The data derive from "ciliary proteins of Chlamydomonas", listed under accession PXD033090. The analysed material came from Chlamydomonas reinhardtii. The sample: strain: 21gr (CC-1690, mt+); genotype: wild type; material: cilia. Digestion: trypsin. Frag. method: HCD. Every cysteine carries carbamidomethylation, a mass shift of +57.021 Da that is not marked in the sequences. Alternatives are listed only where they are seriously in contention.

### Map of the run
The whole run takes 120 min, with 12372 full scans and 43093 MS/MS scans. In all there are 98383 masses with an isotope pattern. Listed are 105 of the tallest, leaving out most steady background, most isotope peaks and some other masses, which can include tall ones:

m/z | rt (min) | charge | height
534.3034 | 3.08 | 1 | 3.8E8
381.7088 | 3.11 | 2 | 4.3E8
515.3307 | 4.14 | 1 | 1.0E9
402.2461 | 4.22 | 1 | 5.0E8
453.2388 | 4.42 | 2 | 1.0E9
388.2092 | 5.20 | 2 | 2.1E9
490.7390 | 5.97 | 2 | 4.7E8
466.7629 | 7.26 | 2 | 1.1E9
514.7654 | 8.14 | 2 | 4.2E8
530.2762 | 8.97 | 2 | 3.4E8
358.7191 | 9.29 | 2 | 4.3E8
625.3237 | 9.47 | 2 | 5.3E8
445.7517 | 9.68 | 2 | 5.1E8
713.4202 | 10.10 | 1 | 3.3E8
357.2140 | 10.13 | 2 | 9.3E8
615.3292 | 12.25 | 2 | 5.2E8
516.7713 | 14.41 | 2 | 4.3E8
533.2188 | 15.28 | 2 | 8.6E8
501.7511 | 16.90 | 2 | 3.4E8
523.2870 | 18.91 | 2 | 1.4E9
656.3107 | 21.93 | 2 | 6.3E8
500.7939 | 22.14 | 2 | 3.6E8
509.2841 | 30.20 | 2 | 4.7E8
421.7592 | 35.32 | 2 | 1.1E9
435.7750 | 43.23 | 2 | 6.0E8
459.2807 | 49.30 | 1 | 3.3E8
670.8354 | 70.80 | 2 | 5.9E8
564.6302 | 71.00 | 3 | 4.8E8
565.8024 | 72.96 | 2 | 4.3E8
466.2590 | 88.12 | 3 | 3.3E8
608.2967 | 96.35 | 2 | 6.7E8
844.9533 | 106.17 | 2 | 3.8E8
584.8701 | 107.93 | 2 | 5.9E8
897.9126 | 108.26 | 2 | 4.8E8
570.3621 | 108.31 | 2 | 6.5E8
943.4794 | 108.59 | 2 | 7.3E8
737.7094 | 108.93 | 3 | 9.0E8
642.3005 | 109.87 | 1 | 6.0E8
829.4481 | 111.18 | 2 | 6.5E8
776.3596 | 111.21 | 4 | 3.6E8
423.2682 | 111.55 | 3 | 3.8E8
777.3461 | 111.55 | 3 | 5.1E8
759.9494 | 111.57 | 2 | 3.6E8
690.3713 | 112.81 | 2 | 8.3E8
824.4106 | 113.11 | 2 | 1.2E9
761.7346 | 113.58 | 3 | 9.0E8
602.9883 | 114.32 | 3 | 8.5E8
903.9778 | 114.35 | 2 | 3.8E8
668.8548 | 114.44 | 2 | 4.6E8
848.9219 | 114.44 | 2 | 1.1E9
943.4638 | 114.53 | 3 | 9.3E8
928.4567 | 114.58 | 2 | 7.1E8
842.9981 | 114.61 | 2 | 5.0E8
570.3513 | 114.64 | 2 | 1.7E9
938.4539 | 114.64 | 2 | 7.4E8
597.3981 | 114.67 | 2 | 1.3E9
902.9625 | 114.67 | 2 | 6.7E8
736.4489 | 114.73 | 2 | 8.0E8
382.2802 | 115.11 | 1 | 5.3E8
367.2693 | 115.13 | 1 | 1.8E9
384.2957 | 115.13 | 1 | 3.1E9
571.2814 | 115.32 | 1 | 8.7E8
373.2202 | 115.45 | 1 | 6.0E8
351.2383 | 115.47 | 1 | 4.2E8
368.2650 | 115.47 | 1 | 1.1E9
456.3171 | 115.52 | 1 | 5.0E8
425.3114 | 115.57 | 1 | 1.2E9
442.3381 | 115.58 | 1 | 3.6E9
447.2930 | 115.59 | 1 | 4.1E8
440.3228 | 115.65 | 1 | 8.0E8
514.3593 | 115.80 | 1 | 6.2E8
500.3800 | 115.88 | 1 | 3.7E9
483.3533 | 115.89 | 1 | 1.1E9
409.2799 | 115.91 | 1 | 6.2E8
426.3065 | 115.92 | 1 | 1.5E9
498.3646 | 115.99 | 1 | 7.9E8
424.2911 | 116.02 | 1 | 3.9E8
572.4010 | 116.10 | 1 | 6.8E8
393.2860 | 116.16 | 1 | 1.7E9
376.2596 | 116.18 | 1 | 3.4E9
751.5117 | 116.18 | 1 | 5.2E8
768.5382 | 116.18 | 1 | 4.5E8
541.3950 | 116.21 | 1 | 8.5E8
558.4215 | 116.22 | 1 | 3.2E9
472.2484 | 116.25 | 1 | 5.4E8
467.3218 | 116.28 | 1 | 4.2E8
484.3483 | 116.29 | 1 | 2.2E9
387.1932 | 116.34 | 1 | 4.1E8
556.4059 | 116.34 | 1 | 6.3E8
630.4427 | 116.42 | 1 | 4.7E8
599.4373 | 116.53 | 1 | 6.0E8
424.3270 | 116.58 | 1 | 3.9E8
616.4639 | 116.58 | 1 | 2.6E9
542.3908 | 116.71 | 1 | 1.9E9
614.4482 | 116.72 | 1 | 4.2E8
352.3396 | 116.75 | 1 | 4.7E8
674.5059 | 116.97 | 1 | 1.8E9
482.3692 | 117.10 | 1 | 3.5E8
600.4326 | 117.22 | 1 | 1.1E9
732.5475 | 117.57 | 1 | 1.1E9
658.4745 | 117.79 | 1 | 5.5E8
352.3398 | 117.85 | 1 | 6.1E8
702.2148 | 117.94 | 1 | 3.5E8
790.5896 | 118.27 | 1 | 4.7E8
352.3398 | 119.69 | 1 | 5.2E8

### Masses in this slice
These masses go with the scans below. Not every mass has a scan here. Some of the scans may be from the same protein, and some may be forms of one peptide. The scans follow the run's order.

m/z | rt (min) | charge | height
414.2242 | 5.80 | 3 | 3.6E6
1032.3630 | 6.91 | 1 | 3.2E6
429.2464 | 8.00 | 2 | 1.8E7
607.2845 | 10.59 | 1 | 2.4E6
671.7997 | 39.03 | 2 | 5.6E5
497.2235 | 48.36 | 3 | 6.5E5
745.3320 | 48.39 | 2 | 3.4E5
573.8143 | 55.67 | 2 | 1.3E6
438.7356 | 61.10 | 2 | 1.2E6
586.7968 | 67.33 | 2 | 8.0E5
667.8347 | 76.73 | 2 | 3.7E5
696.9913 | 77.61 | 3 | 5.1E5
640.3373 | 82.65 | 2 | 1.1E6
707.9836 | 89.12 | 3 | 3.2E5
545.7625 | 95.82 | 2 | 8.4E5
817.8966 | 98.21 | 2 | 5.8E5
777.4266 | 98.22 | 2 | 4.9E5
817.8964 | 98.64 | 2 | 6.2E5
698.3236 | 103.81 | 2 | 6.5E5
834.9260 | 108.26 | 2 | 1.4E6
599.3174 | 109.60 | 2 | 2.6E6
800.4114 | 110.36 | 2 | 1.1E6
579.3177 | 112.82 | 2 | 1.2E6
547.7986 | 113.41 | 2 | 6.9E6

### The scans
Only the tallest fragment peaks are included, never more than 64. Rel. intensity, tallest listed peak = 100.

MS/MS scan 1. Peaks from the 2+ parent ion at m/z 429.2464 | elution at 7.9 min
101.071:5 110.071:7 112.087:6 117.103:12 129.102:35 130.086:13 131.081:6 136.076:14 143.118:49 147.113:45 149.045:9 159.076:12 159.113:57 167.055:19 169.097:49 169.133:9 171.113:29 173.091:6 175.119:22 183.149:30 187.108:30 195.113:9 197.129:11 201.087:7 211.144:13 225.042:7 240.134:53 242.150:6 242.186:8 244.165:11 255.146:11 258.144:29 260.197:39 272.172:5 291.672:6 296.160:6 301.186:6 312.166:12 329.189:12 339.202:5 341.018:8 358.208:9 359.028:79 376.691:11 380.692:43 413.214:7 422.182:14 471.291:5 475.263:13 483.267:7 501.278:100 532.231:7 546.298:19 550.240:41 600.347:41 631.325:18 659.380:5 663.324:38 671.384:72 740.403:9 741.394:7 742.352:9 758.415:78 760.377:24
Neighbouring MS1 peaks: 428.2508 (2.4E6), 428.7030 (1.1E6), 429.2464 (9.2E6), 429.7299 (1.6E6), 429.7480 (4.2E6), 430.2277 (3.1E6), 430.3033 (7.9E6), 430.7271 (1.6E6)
Candidate: VSPVDGKR [about even, 55%]
Source protein: Uncharacterized protein (CHLRE_02g110700v5, A0A2K3E2X3), if the peptide is right
Ion assignments:
- 175.119: y1
- 475.263: y4
- 671.384: y6
- 758.415: y7
- 187.108: b2
- 740.403: y7-H2O
- 741.394: y7-NH3
- 169.097: b2-H2O
- 159.113: a2
- 112.087: immonium R-NH3

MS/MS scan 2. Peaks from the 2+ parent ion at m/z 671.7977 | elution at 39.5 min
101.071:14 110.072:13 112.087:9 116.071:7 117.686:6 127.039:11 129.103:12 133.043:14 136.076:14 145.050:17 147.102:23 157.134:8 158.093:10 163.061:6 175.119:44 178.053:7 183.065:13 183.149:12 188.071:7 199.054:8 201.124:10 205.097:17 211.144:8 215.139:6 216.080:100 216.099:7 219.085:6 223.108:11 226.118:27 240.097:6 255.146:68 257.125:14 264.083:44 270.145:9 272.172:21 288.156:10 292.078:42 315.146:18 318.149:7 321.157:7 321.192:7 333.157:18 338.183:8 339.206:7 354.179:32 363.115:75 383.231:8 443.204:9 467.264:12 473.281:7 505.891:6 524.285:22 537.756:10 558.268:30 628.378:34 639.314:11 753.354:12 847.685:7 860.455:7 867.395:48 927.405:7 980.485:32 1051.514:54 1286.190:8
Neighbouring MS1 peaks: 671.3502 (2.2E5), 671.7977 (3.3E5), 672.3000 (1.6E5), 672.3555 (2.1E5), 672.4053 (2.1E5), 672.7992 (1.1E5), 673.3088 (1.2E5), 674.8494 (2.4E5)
Candidate: CMAINNDSVYR [almost certain, 99%]
Source protein: Uncharacterized protein (CHLRE_08g362650v5, A0A2K3DGM1)
Ion assignments:
- 175.119: y1
- 338.183: y2
- 524.285: y4
- 639.314: y5
- 753.354: y6
- 867.395: y7
- 980.485: y8
- 1051.514: y9
- 292.078: b2
- 363.115: b3
- 158.093: y1-NH3
- 321.157: y2-NH3
- 133.043: a1
- 264.083: a2
- 112.087: immonium R-NH3
- 136.076: immonium Y

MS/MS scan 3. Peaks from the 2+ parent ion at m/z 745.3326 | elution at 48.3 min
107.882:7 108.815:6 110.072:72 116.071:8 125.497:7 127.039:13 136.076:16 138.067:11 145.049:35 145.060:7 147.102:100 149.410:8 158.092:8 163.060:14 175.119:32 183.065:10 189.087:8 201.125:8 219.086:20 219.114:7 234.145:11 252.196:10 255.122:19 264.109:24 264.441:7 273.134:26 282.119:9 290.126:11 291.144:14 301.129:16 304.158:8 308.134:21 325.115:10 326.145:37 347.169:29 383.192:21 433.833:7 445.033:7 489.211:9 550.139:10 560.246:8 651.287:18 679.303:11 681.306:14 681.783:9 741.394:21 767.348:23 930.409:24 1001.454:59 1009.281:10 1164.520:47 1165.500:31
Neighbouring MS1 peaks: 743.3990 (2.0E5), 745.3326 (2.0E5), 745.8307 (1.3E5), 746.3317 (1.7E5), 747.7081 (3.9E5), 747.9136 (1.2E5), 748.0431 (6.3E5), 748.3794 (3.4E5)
Candidate: STHYAYGQFMER [almost certain, 99%]
Source protein: Uncharacterized protein (CHLRE_08g362650v5, A0A2K3DGM1)
Ion assignments:
- 175.119: y1
- 304.158: y2
- 767.348: y6
- 930.409: y7
- 1001.454: y8
- 1164.520: y9
- 651.287: y10^2
- 189.087: b2
- 326.145: b3
- 489.211: b4
- 560.246: b5
- 158.092: y1-NH3
- 308.134: b3-H2O
- 110.072: immonium H
- 136.076: immonium Y

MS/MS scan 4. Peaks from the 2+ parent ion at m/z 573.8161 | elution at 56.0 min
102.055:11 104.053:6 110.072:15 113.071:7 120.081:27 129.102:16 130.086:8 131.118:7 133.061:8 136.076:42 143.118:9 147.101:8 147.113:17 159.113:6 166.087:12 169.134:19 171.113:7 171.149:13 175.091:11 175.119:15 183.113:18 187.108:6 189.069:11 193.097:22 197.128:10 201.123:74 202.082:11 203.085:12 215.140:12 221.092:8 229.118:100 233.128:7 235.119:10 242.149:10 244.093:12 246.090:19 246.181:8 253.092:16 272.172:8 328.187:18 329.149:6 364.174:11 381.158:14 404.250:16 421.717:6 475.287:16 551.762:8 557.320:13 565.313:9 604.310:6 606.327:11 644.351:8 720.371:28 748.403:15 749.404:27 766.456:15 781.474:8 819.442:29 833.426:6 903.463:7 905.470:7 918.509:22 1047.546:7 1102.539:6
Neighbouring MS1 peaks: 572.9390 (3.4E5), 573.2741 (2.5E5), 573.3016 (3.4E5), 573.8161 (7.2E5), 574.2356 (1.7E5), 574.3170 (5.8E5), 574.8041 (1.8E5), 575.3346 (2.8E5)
Candidate: VEVVNMAGTVK [almost certain, 99%]
Source protein: Uncharacterized protein (CHLRE_08g362650v5, A0A2K3DGM1)
Ion assignments:
- 147.113: y1
- 246.181: y2
- 404.250: y4
- 475.287: y5
- 606.327: y6
- 720.371: y7
- 819.442: y8
- 918.509: y9
- 1047.546: y10
- 229.118: b2
- 328.187: b3
- 129.102: y1-H2O
- 130.086: y1-NH3
- 201.123: a2
- 102.055: immonium E
- 104.053: immonium M

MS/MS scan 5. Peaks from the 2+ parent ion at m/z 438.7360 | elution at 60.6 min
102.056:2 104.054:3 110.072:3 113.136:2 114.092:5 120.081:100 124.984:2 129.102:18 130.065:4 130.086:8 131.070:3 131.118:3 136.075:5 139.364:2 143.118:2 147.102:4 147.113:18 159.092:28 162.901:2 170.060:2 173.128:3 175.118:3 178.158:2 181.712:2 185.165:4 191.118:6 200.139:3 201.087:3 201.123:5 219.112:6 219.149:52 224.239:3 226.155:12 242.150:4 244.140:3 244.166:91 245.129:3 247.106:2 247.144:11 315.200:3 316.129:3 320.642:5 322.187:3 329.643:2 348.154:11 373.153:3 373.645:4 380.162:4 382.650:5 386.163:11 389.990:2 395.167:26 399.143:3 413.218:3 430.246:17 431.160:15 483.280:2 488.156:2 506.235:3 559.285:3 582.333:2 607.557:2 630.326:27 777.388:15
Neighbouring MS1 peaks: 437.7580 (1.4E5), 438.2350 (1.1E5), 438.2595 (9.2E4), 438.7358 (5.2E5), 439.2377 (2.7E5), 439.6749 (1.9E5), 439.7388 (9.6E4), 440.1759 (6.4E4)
Candidate: VFAEWPK [almost certain, 99%]
Source protein: Uncharacterized protein (CHLRE_06g260400v5, A8HXJ7)
Ion assignments:
- 147.113: y1
- 244.166: y2
- 430.246: y3
- 559.285: y4
- 630.326: y5
- 777.388: y6
- 247.144: b2
- 129.102: y1-H2O
- 130.086: y1-NH3
- 226.155: y2-H2O
- 413.218: y3-NH3
- 219.149: a2
- 191.118: internal FA-CO
- 201.087: internal AE
- 219.112: internal FA
- 316.129: internal EW
- 348.154: internal FAE
- 102.056: immonium E
- 120.081: immonium F
- 159.092: immonium W

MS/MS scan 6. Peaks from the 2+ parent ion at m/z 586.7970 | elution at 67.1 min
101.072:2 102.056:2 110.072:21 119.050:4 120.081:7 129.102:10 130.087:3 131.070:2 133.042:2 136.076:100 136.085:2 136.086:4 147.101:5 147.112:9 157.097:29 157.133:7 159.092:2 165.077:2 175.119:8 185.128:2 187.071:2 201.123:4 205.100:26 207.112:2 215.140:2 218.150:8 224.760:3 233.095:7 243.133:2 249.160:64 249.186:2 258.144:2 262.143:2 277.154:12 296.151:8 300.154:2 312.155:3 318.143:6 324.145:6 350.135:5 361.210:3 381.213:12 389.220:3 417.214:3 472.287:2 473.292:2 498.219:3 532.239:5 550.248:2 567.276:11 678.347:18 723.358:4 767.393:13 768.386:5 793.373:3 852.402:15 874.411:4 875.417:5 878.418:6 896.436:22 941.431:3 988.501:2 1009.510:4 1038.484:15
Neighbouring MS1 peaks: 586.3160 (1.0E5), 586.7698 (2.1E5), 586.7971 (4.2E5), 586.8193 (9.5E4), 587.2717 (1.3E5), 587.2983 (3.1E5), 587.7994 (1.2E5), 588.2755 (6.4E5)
Candidate: YLESLGEYAK [almost certain, 99%]
Source protein: Uncharacterized protein (CHLRE_08g362650v5, A0A2K3DGM1)
Ion assignments:
- 147.112: y1
- 218.150: y2
- 381.213: y3
- 567.276: y5
- 767.393: y7
- 896.436: y8
- 1009.510: y9
- 277.154: b2
- 129.102: y1-H2O
- 130.087: y1-NH3
- 201.123: y2-NH3
- 550.248: y5-NH3
- 878.418: y8-H2O
- 249.160: a2
- 187.071: internal GE
- 215.140: internal LE-CO
- 243.133: internal LE
- 258.144: internal SLG
- 300.154: internal LGE
- 350.135: internal GEY
- 102.056: immonium E
- 136.076: immonium Y

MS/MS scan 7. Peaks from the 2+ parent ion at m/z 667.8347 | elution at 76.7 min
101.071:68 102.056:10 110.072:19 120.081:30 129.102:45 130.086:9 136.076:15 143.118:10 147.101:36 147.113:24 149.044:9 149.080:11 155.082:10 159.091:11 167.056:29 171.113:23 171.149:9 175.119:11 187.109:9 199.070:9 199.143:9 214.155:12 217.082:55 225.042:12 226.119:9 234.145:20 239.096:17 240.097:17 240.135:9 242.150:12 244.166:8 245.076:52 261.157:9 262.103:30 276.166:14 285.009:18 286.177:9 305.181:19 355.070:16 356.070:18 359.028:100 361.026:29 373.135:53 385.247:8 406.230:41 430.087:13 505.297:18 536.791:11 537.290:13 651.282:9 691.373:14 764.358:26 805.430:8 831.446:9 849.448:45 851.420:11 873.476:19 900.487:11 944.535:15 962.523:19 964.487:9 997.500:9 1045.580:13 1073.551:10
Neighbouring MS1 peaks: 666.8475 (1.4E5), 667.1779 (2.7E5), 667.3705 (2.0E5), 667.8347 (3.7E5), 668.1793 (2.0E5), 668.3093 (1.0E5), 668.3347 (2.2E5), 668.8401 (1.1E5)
Candidate: DEQLGTWVTASK [almost certain, 99%]
Source protein: Uncharacterized protein (CHLRE_08g362650v5, A0A2K3DGM1)
Ion assignments:
- 147.113: y1
- 234.145: y2
- 305.181: y3
- 406.230: y4
- 505.297: y5
- 691.373: y6
- 849.448: y8
- 962.523: y9
- 245.076: b2
- 373.135: b3
- 129.102: y1-H2O
- 130.086: y1-NH3
- 1073.551: y10-NH3
- 536.791: y10-H2O^2
- 217.082: a2
- 101.071: immonium Q
- 102.056: immonium E
- 159.091: immonium W
- 537.290: y10-H2O^2+i

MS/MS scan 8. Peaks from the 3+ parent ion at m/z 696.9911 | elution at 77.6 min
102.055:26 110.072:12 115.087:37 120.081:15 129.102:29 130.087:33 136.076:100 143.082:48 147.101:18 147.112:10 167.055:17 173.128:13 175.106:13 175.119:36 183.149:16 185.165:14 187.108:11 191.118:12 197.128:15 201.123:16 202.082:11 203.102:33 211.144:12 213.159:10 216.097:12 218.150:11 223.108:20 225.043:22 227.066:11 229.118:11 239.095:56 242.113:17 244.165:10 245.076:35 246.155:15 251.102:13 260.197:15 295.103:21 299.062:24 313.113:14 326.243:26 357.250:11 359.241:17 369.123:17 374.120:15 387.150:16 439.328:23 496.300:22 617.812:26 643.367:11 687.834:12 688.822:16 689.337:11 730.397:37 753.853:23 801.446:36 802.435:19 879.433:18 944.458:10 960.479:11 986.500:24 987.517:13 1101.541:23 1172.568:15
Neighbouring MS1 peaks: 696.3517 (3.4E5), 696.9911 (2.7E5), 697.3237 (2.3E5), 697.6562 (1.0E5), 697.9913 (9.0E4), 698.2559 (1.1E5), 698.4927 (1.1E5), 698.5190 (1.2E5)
Candidate: AAEDEVTNSADNAASFHLAR [almost certain, 99%]
Source protein: Uncharacterized protein (CHLRE_08g362650v5, A0A2K3DGM1)
Ion assignments:
- 175.119: y1
- 246.155: y2
- 359.241: y3
- 496.300: y4
- 643.367: y5
- 730.397: y6
- 801.446: y7
- 986.500: y9
- 1101.541: y10
- 1172.568: y11
- 143.082: b2
- 387.150: b4
- 115.087: a2
- 374.120: internal EDE
- 102.055: immonium E
- 110.072: immonium H
- 120.081: immonium F

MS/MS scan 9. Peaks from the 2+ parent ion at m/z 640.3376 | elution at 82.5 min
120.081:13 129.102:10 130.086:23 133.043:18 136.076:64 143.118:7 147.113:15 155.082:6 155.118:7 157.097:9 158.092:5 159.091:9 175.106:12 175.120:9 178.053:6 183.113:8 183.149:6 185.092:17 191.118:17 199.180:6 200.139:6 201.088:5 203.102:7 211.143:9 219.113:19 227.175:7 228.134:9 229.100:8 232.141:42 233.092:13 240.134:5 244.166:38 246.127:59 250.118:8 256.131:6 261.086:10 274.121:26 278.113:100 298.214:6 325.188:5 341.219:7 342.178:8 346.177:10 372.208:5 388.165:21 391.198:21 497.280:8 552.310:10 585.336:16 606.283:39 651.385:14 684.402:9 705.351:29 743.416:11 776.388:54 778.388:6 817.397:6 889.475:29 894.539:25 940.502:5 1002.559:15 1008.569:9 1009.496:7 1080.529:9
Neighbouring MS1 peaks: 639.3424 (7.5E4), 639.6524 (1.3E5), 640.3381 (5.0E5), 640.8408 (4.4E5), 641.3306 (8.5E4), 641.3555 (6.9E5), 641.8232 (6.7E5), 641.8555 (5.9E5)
Candidate: YNLLAVGTTDGR [almost certain, 99%]
Source protein: Uncharacterized protein (CHLRE_08g362650v5, A0A2K3DGM1)
Ion assignments:
- 175.120: y1
- 232.141: y2
- 606.283: y6
- 705.351: y7
- 776.388: y8
- 889.475: y9
- 1002.559: y10
- 278.113: b2
- 391.198: b3
- 158.092: y1-NH3
- 261.086: b2-NH3
- 250.118: a2
- 129.102: internal VG-CO
- 157.097: internal VG
- 175.106: internal TT-CO
- 185.092: internal TT-H2O
- 199.180: internal LL-CO
- 200.139: internal NL-CO
- 203.102: internal TT
- 227.175: internal LL
- 228.134: internal NL
- 298.214: internal LLA
- 341.219: internal NLL
- 136.076: immonium Y

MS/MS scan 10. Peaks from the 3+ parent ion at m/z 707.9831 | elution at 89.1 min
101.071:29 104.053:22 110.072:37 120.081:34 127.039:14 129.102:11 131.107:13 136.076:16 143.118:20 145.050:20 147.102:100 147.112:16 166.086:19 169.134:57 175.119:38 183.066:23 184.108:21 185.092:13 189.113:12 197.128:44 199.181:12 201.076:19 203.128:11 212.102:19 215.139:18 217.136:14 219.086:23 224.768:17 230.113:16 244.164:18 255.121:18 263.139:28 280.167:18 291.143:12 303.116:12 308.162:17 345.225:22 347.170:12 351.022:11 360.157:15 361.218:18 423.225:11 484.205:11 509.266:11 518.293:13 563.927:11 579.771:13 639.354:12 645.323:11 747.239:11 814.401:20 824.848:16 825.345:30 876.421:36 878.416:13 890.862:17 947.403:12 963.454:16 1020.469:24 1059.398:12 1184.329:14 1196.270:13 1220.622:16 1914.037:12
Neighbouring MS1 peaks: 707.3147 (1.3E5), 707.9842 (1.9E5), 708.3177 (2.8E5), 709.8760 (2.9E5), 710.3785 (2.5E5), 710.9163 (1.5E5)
Candidate: QTLMFDDNHGSPTSMDVAR [highly likely, 90%]
Source protein: Uncharacterized protein (CHLRE_08g362650v5, A0A2K3DGM1)
Ion assignments:
- 175.119: y1
- 345.225: y3
- 876.421: y8
- 963.454: y9
- 1020.469: y10
- 824.848: y15^2
- 230.113: b2
- 212.102: b2-H2O
- 101.071: a1
- 104.053: immonium M
- 110.072: immonium H
- 120.081: immonium F
- 825.345: y15^2+i

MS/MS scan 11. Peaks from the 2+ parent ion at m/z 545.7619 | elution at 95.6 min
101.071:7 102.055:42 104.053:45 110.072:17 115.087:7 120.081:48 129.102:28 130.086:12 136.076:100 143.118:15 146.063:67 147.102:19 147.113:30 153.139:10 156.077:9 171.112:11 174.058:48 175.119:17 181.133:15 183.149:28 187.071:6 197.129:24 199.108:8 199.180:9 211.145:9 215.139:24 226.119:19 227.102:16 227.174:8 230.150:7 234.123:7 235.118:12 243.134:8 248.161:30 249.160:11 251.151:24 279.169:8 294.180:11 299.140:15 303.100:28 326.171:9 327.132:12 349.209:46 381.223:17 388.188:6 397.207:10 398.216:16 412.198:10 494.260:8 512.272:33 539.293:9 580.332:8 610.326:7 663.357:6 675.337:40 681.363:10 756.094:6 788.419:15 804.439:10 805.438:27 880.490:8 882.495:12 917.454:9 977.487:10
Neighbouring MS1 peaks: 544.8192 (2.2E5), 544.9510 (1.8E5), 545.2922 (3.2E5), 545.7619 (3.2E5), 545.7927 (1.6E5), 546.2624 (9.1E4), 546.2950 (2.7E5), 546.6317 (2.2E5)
Candidate: [Acetyl]-MEIYYTTK [almost certain, 99%]
Source protein: Uncharacterized protein (CHLRE_08g362650v5, A0A2K3DGM1)
Ion assignments:
- 147.113: y1
- 248.161: y2
- 349.209: y3
- 512.272: y4
- 675.337: y5
- 788.419: y6
- 917.454: y7
- 174.058: b1
- 303.100: b2
- 129.102: y1-H2O
- 130.086: y1-NH3
- 230.150: y2-H2O
- 494.260: y4-H2O
- 146.063: a1
- 388.188: a3
- 215.139: internal EI-CO
- 243.134: internal EI
- 299.140: internal YY-CO
- 327.132: internal YY
- 102.055: immonium E
- 104.053: immonium M
- 136.076: immonium Y

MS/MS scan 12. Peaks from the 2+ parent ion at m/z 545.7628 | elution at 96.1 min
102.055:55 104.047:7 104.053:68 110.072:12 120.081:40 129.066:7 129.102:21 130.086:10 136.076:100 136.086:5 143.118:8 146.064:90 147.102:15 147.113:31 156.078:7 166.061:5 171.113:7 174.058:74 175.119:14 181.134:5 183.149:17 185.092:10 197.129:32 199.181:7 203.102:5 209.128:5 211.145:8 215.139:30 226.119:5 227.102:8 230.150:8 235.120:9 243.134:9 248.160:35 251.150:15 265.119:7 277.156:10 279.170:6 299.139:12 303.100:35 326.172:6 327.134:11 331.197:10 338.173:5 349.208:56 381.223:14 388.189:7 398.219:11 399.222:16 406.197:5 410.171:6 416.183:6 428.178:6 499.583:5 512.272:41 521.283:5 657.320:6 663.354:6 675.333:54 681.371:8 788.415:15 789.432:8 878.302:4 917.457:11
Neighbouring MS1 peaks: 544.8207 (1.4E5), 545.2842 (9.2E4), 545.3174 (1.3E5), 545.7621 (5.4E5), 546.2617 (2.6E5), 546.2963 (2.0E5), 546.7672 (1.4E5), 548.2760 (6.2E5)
Same precursor as scan 11. Recurring here: scan 11's b2, y1, y2, y3, y4, y5, y6 and y7.
Candidate: [Acetyl]-MEIYYTTK [almost certain, 99%]
Source protein: Uncharacterized protein (CHLRE_08g362650v5, A0A2K3DGM1)
Ion assignments:
- 147.113: y1
- 248.160: y2
- 349.208: y3
- 512.272: y4
- 675.333: y5
- 338.173: y5^2
- 788.415: y6
- 917.457: y7
- 174.058: b1
- 303.100: b2
- 416.183: b3
- 129.102: y1-H2O
- 130.086: y1-NH3
- 230.150: y2-H2O
- 331.197: y3-H2O
- 657.320: y5-H2O
- 146.064: a1
- 388.189: a3
- 185.092: internal TT-H2O
- 203.102: internal TT
- 215.139: internal EI-CO
- 243.134: internal EI
- 265.119: internal YT
- 277.156: internal IY
- 299.139: internal YY-CO
- 327.134: internal YY
- 406.197: internal EIY
- 410.171: internal YYT-H2O
- 428.178: internal YYT
- 102.055: immonium E
- 104.053: immonium M
- 136.076: immonium Y

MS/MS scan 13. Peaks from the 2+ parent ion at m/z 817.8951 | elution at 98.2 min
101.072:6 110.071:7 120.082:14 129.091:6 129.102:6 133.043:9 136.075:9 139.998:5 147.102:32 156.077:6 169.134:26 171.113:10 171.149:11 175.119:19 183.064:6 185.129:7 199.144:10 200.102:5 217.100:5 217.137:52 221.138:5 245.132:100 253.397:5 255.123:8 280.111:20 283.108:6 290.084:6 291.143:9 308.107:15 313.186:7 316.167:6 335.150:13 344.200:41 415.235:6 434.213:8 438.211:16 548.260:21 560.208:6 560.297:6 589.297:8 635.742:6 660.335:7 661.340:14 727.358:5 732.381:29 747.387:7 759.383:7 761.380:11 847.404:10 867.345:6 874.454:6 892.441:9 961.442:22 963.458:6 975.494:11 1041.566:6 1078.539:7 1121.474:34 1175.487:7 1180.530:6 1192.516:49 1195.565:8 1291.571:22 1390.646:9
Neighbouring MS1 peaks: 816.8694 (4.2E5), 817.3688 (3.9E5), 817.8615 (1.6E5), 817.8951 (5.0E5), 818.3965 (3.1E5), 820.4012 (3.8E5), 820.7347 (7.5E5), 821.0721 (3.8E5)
Candidate: LMVVACNDAINVCR [almost certain, 99%]
Source protein: Uncharacterized protein (CHLRE_08g362650v5, A0A2K3DGM1)
Ion assignments:
- 175.119: y1
- 335.150: y2
- 434.213: y3
- 548.260: y4
- 661.340: y5
- 732.381: y6
- 847.404: y7
- 961.442: y8
- 1121.474: y9
- 1192.516: y10
- 1291.571: y11
- 1390.646: y12
- 245.132: b2
- 344.200: b3
- 1175.487: y10-NH3
- 217.137: a2
- 171.113: internal VA
- 171.149: internal VV-CO
- 185.129: internal AI
- 199.144: internal VV
- 133.043: immonium C(cam)

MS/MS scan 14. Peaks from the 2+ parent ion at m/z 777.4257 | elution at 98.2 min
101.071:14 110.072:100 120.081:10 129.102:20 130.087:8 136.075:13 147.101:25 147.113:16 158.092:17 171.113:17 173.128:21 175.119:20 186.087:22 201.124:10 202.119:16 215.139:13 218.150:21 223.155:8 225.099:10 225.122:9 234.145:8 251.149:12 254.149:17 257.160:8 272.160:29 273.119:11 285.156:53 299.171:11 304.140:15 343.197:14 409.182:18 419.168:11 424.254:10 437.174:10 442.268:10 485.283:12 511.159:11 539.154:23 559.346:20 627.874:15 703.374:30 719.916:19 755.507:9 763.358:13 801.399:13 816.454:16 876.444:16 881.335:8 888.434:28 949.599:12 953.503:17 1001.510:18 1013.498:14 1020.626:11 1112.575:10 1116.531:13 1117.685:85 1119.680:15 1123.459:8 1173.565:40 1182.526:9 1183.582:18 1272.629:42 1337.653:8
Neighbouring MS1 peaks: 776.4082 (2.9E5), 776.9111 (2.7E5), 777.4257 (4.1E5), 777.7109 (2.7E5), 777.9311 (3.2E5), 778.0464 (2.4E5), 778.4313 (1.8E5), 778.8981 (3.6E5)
Candidate: VATVAVHLGMIEDAK [almost certain, 98%]
Source protein: Uncharacterized protein (CHLRE_08g362650v5, A0A2K3DGM1)
Ion assignments:
- 147.113: y1
- 218.150: y2
- 763.358: y7
- 876.444: y8
- 1013.498: y9
- 1112.575: y10
- 171.113: b2
- 272.160: b3
- 442.268: b5
- 129.102: y1-H2O
- 130.087: y1-NH3
- 201.124: y2-NH3
- 254.149: b3-H2O
- 424.254: b5-H2O
- 343.197: internal ATVA
- 110.072: immonium H

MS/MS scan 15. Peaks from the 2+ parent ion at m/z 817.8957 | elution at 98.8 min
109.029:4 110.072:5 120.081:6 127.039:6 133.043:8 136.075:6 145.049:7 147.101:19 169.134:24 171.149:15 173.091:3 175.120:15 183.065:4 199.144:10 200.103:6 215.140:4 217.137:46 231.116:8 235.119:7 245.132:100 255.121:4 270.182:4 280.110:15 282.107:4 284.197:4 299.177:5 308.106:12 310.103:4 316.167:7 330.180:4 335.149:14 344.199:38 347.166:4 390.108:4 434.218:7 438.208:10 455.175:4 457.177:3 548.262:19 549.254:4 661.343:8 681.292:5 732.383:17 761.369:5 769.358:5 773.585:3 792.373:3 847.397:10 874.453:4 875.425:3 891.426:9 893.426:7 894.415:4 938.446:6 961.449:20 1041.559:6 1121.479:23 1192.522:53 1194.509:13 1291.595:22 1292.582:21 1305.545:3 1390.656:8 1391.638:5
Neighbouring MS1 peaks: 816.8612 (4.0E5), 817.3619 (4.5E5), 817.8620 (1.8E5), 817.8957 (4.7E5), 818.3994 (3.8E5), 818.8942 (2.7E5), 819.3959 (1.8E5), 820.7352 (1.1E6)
Same precursor as scan 13. Recurring here: scan 13's y5, y6, y7, y8, y9, y10, y11 and y12.
Candidate: LMVVACNDAINVCR [almost certain, 99%]
Source protein: Uncharacterized protein (CHLRE_08g362650v5, A0A2K3DGM1)
Ion assignments:
- 175.120: y1
- 335.149: y2
- 434.218: y3
- 548.262: y4
- 661.343: y5
- 732.383: y6
- 847.397: y7
- 961.449: y8
- 1121.479: y9
- 1192.522: y10
- 1291.595: y11
- 1390.656: y12
- 245.132: b2
- 344.199: b3
- 217.137: a2
- 171.149: internal VV-CO
- 199.144: internal VV
- 231.116: internal MV
- 270.182: internal VVA
- 390.108: internal CND
- 133.043: immonium C(cam)

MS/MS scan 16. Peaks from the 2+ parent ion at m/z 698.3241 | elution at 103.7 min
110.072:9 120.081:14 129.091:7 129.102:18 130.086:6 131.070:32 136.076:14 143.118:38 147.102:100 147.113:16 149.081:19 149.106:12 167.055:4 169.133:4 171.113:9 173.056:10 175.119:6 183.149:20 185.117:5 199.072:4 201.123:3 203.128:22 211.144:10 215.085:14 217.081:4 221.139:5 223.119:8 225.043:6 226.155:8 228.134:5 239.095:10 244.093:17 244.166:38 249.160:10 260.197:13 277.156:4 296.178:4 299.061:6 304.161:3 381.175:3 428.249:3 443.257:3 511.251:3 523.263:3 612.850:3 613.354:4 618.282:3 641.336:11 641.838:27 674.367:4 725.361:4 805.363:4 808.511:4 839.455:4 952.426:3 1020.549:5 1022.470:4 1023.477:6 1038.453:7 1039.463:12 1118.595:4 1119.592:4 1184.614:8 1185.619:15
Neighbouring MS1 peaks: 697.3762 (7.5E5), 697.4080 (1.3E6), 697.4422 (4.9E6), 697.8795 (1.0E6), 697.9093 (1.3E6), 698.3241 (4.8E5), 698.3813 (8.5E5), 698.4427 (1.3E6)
Candidate: DGAISFWNAEER with an M+1 precursor [about even, 55%]
Source protein: Uncharacterized protein (CHLRE_08g362650v5, A0A2K3DGM1), if the peptide is right
Ion assignments:
- 175.119: y1
- 304.161: y2
- 618.282: y5
- 1038.453: y8
- 173.056: b2
- 244.093: b3
- 120.081: immonium F
- 1039.463: y8+i

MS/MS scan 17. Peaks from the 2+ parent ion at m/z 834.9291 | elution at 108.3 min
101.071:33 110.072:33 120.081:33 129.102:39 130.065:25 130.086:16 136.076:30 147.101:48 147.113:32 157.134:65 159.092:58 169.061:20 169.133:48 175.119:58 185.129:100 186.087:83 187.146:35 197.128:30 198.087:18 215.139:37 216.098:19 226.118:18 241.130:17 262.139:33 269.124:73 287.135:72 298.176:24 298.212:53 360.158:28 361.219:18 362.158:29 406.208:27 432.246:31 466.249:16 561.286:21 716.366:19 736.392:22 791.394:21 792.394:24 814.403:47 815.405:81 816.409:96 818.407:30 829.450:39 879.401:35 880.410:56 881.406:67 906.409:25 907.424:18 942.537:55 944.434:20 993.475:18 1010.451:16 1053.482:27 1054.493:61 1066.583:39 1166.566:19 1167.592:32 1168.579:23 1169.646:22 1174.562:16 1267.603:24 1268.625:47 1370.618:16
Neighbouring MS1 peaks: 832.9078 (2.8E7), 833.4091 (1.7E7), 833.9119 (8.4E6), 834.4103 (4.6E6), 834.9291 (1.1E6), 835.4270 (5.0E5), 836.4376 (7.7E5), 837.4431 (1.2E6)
Candidate: ANTLTLFDTQ[Deamidated]EGIDK with an M+2 precursor [highly likely, 85%]
Source protein: Membrane protein (CHLRE_03g162800v5, Q39583)
Ion assignments:
- 147.113: y1
- 262.139: y2
- 432.246: y4
- 561.286: y5
- 791.394: y7
- 906.409: y8
- 1053.482: y9
- 1166.566: y10
- 1267.603: y11
- 186.087: b2
- 287.135: b3
- 129.102: y1-H2O
- 130.086: y1-NH3
- 169.061: b2-NH3
- 269.124: b3-H2O
- 120.081: immonium F
- 792.394: y7+i
- 1054.493: y9+i

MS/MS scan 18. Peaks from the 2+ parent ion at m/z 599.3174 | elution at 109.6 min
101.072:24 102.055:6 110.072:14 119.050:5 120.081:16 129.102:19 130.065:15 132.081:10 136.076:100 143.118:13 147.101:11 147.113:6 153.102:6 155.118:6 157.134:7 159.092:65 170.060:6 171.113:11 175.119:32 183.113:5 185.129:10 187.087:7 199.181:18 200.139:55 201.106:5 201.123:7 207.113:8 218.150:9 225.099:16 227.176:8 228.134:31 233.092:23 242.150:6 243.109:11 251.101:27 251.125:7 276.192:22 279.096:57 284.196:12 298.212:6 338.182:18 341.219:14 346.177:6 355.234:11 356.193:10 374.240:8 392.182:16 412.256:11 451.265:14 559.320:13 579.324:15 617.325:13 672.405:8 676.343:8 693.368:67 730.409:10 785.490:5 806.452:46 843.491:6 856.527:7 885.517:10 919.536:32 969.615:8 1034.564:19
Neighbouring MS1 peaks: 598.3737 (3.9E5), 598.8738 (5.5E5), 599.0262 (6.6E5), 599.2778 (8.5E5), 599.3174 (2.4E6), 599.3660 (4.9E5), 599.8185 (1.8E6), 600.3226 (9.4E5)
Candidate: YDLLNQLYR [almost certain, 99%]
Source protein: Uncharacterized protein (CHLRE_08g362650v5, A0A2K3DGM1)
Ion assignments:
- 175.119: y1
- 338.182: y2
- 451.265: y3
- 579.324: y4
- 693.368: y5
- 806.452: y6
- 919.536: y7
- 1034.564: y8
- 279.096: b2
- 392.182: b3
- 676.343: y5-NH3
- 251.101: a2
- 199.181: internal LL-CO
- 200.139: internal LN-CO
- 227.176: internal LL
- 228.134: internal LN
- 242.150: internal QL
- 243.109: internal NQ
- 341.219: internal LLN
- 356.193: internal LNQ
- 101.072: immonium Q
- 136.076: immonium Y

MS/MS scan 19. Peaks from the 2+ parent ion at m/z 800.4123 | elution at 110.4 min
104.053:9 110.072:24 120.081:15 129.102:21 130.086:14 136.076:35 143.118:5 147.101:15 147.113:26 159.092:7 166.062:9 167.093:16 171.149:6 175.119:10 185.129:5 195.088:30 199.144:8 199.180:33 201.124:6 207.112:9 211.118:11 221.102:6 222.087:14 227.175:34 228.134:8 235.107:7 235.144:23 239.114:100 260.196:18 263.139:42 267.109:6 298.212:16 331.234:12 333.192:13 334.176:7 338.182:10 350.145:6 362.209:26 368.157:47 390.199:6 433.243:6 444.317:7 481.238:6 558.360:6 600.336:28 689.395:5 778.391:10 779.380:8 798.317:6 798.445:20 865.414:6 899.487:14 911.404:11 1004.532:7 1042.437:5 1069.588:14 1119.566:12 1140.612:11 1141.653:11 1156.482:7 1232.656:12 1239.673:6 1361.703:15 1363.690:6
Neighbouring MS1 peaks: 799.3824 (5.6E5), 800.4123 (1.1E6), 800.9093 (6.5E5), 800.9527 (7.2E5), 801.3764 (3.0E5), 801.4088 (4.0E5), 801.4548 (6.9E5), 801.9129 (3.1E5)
Candidate: THELDSDLMNLALK [highly likely, 90%]
Source protein: Uncharacterized protein (CHLRE_08g362650v5, A0A2K3DGM1)
Ion assignments:
- 147.113: y1
- 260.196: y2
- 331.234: y3
- 444.317: y4
- 558.360: y5
- 689.395: y6
- 1004.532: y9
- 1119.566: y10
- 1232.656: y11
- 1361.703: y12
- 239.114: b2
- 368.157: b3
- 481.238: b4
- 798.317: b7
- 911.404: b8
- 1042.437: b9
- 1156.482: b10
- 129.102: y1-H2O
- 130.086: y1-NH3
- 899.487: y8-H2O
- 221.102: b2-H2O
- 350.145: b3-H2O
- 211.118: a2
- 185.129: internal LA
- 228.134: internal NL
- 267.109: internal HE
- 298.212: internal LAL
- 104.053: immonium M
- 110.072: immonium H
Probably mixed in: YVVVAGITPTPLGEGK, charge 2, m/z 800.95; its peaks: b2 263.139, b3 362.209, y4 390.199, y6 600.336, y11 1069.588

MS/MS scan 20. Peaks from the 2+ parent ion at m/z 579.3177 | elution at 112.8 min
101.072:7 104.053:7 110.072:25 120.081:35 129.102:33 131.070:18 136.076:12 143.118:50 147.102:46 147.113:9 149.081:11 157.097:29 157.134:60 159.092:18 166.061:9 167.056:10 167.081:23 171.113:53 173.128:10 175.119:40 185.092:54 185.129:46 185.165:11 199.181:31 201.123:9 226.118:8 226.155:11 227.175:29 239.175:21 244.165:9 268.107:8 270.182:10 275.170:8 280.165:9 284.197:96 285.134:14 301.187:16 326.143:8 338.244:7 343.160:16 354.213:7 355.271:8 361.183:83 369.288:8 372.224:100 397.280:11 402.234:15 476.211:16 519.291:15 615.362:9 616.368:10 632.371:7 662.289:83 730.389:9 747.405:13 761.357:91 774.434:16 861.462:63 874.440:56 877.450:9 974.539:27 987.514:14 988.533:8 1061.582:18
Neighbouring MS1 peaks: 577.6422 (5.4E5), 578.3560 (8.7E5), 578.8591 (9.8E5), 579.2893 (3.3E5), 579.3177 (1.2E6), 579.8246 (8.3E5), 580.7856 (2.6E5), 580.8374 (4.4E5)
Candidate: GLLLVWDGER [almost certain, 99%]
Source protein: Uncharacterized protein (CHLRE_08g362650v5, A0A2K3DGM1)
Ion assignments:
- 175.119: y1
- 361.183: y3
- 476.211: y4
- 662.289: y5
- 761.357: y6
- 874.440: y7
- 171.113: b2
- 284.197: b3
- 397.280: b4
- 143.118: a2
- 369.288: a4
- 159.092: immonium W

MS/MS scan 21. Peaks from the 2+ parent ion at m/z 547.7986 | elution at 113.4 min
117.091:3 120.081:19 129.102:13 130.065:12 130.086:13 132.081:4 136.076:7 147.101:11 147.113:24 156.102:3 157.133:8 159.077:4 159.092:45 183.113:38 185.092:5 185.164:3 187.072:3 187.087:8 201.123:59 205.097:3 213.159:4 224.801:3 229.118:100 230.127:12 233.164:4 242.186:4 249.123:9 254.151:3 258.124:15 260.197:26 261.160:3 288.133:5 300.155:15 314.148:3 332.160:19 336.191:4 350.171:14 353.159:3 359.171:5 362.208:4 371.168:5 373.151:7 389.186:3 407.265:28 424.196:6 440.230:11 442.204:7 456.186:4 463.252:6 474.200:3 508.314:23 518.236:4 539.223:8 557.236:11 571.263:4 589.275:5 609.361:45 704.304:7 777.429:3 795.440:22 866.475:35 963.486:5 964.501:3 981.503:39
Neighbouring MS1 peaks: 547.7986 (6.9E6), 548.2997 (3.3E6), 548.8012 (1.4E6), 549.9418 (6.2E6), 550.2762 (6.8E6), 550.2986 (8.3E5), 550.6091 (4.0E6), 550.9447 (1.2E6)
Candidate: IDAWTTFLK [almost certain, 99%]
Source protein: Uncharacterized protein (CHLRE_01g010400v5, A8HP72)
Ion assignments:
- 147.113: y1
- 260.197: y2
- 407.265: y3
- 508.314: y4
- 609.361: y5
- 795.440: y6
- 866.475: y7
- 981.503: y8
- 229.118: b2
- 300.155: b3
- 129.102: y1-H2O
- 130.086: y1-NH3
- 242.186: y2-H2O
- 777.429: y6-H2O
- 963.486: y8-H2O
- 201.123: a2
- 159.077: internal DA-CO
- 187.072: internal DA
- 230.127: internal AW-CO
- 233.164: internal FL-CO
- 249.123: internal TF
- 258.124: internal AW
- 261.160: internal FL
- 288.133: internal WT
- 332.160: internal TTF-H2O
- 350.171: internal TTF
- 359.171: internal AWT
- 362.208: internal TFL
- 373.151: internal DAW
- 463.252: internal TTFL
- 474.200: internal DAWT
- 120.081: immonium F
- 159.092: immonium W

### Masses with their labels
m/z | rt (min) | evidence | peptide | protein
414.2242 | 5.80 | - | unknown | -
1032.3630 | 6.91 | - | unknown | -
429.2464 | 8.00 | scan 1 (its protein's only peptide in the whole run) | VSPVDGKR (uncertain) | Uncharacterized protein (A0A2K3E2X3), if the peptide is right (rests on one peptide)
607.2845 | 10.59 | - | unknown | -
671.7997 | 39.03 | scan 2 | CMAINNDSVYR | Uncharacterized protein (A0A2K3DGM1)
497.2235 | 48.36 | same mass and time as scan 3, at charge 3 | STHYAYGQFMER | Uncharacterized protein (A0A2K3DGM1)
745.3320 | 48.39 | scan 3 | STHYAYGQFMER | Uncharacterized protein (A0A2K3DGM1)
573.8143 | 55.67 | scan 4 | VEVVNMAGTVK | Uncharacterized protein (A0A2K3DGM1)
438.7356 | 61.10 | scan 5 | VFAEWPK | Uncharacterized protein (A8HXJ7)
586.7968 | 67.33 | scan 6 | YLESLGEYAK | Uncharacterized protein (A0A2K3DGM1)
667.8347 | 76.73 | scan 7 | DEQLGTWVTASK | Uncharacterized protein (A0A2K3DGM1)
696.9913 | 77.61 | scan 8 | AAEDEVTNSADNAASFHLAR | Uncharacterized protein (A0A2K3DGM1)
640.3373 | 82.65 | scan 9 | YNLLAVGTTDGR | Uncharacterized protein (A0A2K3DGM1)
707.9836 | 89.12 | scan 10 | QTLMFDDNHGSPTSMDVAR | Uncharacterized protein (A0A2K3DGM1)
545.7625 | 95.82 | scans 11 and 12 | [Acetyl]-MEIYYTTK | Uncharacterized protein (A0A2K3DGM1)
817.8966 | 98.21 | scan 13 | LMVVACNDAINVCR | Uncharacterized protein (A0A2K3DGM1)
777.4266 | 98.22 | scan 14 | VATVAVHLGMIEDAK | Uncharacterized protein (A0A2K3DGM1)
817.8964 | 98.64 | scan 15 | LMVVACNDAINVCR | Uncharacterized protein (A0A2K3DGM1)
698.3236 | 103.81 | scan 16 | DGAISFWNAEER with an M+1 precursor (uncertain) | Uncharacterized protein (A0A2K3DGM1), if the peptide is right
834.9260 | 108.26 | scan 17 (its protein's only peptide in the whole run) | ANTLTLFDTQ[Deamidated]EGIDK with an M+2 precursor | Membrane protein (Q39583) (rests on one peptide)
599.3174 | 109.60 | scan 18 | YDLLNQLYR | Uncharacterized protein (A0A2K3DGM1)
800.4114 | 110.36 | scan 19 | THELDSDLMNLALK | Uncharacterized protein (A0A2K3DGM1)
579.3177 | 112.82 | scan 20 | GLLLVWDGER | Uncharacterized protein (A0A2K3DGM1)
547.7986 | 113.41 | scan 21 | IDAWTTFLK | Uncharacterized protein (A8HP72)

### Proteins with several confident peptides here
- Scans 2, 3, 4, 6, 7, 8, 9, 10, 11, 12, 13, 14, 15, 18, 19 and 20: 14 peptides of Uncharacterized protein (CHLRE_08g362650v5, A0A2K3DGM1). These scans cover residues 1-8, 230-241, 309-320, 366-379, 432-441, 465-475, 481-510, 794-808, 817-825, 847-858, 911-920, 946-965 and 995-1008 of its 1409 residues. Scan 16 may belong here too.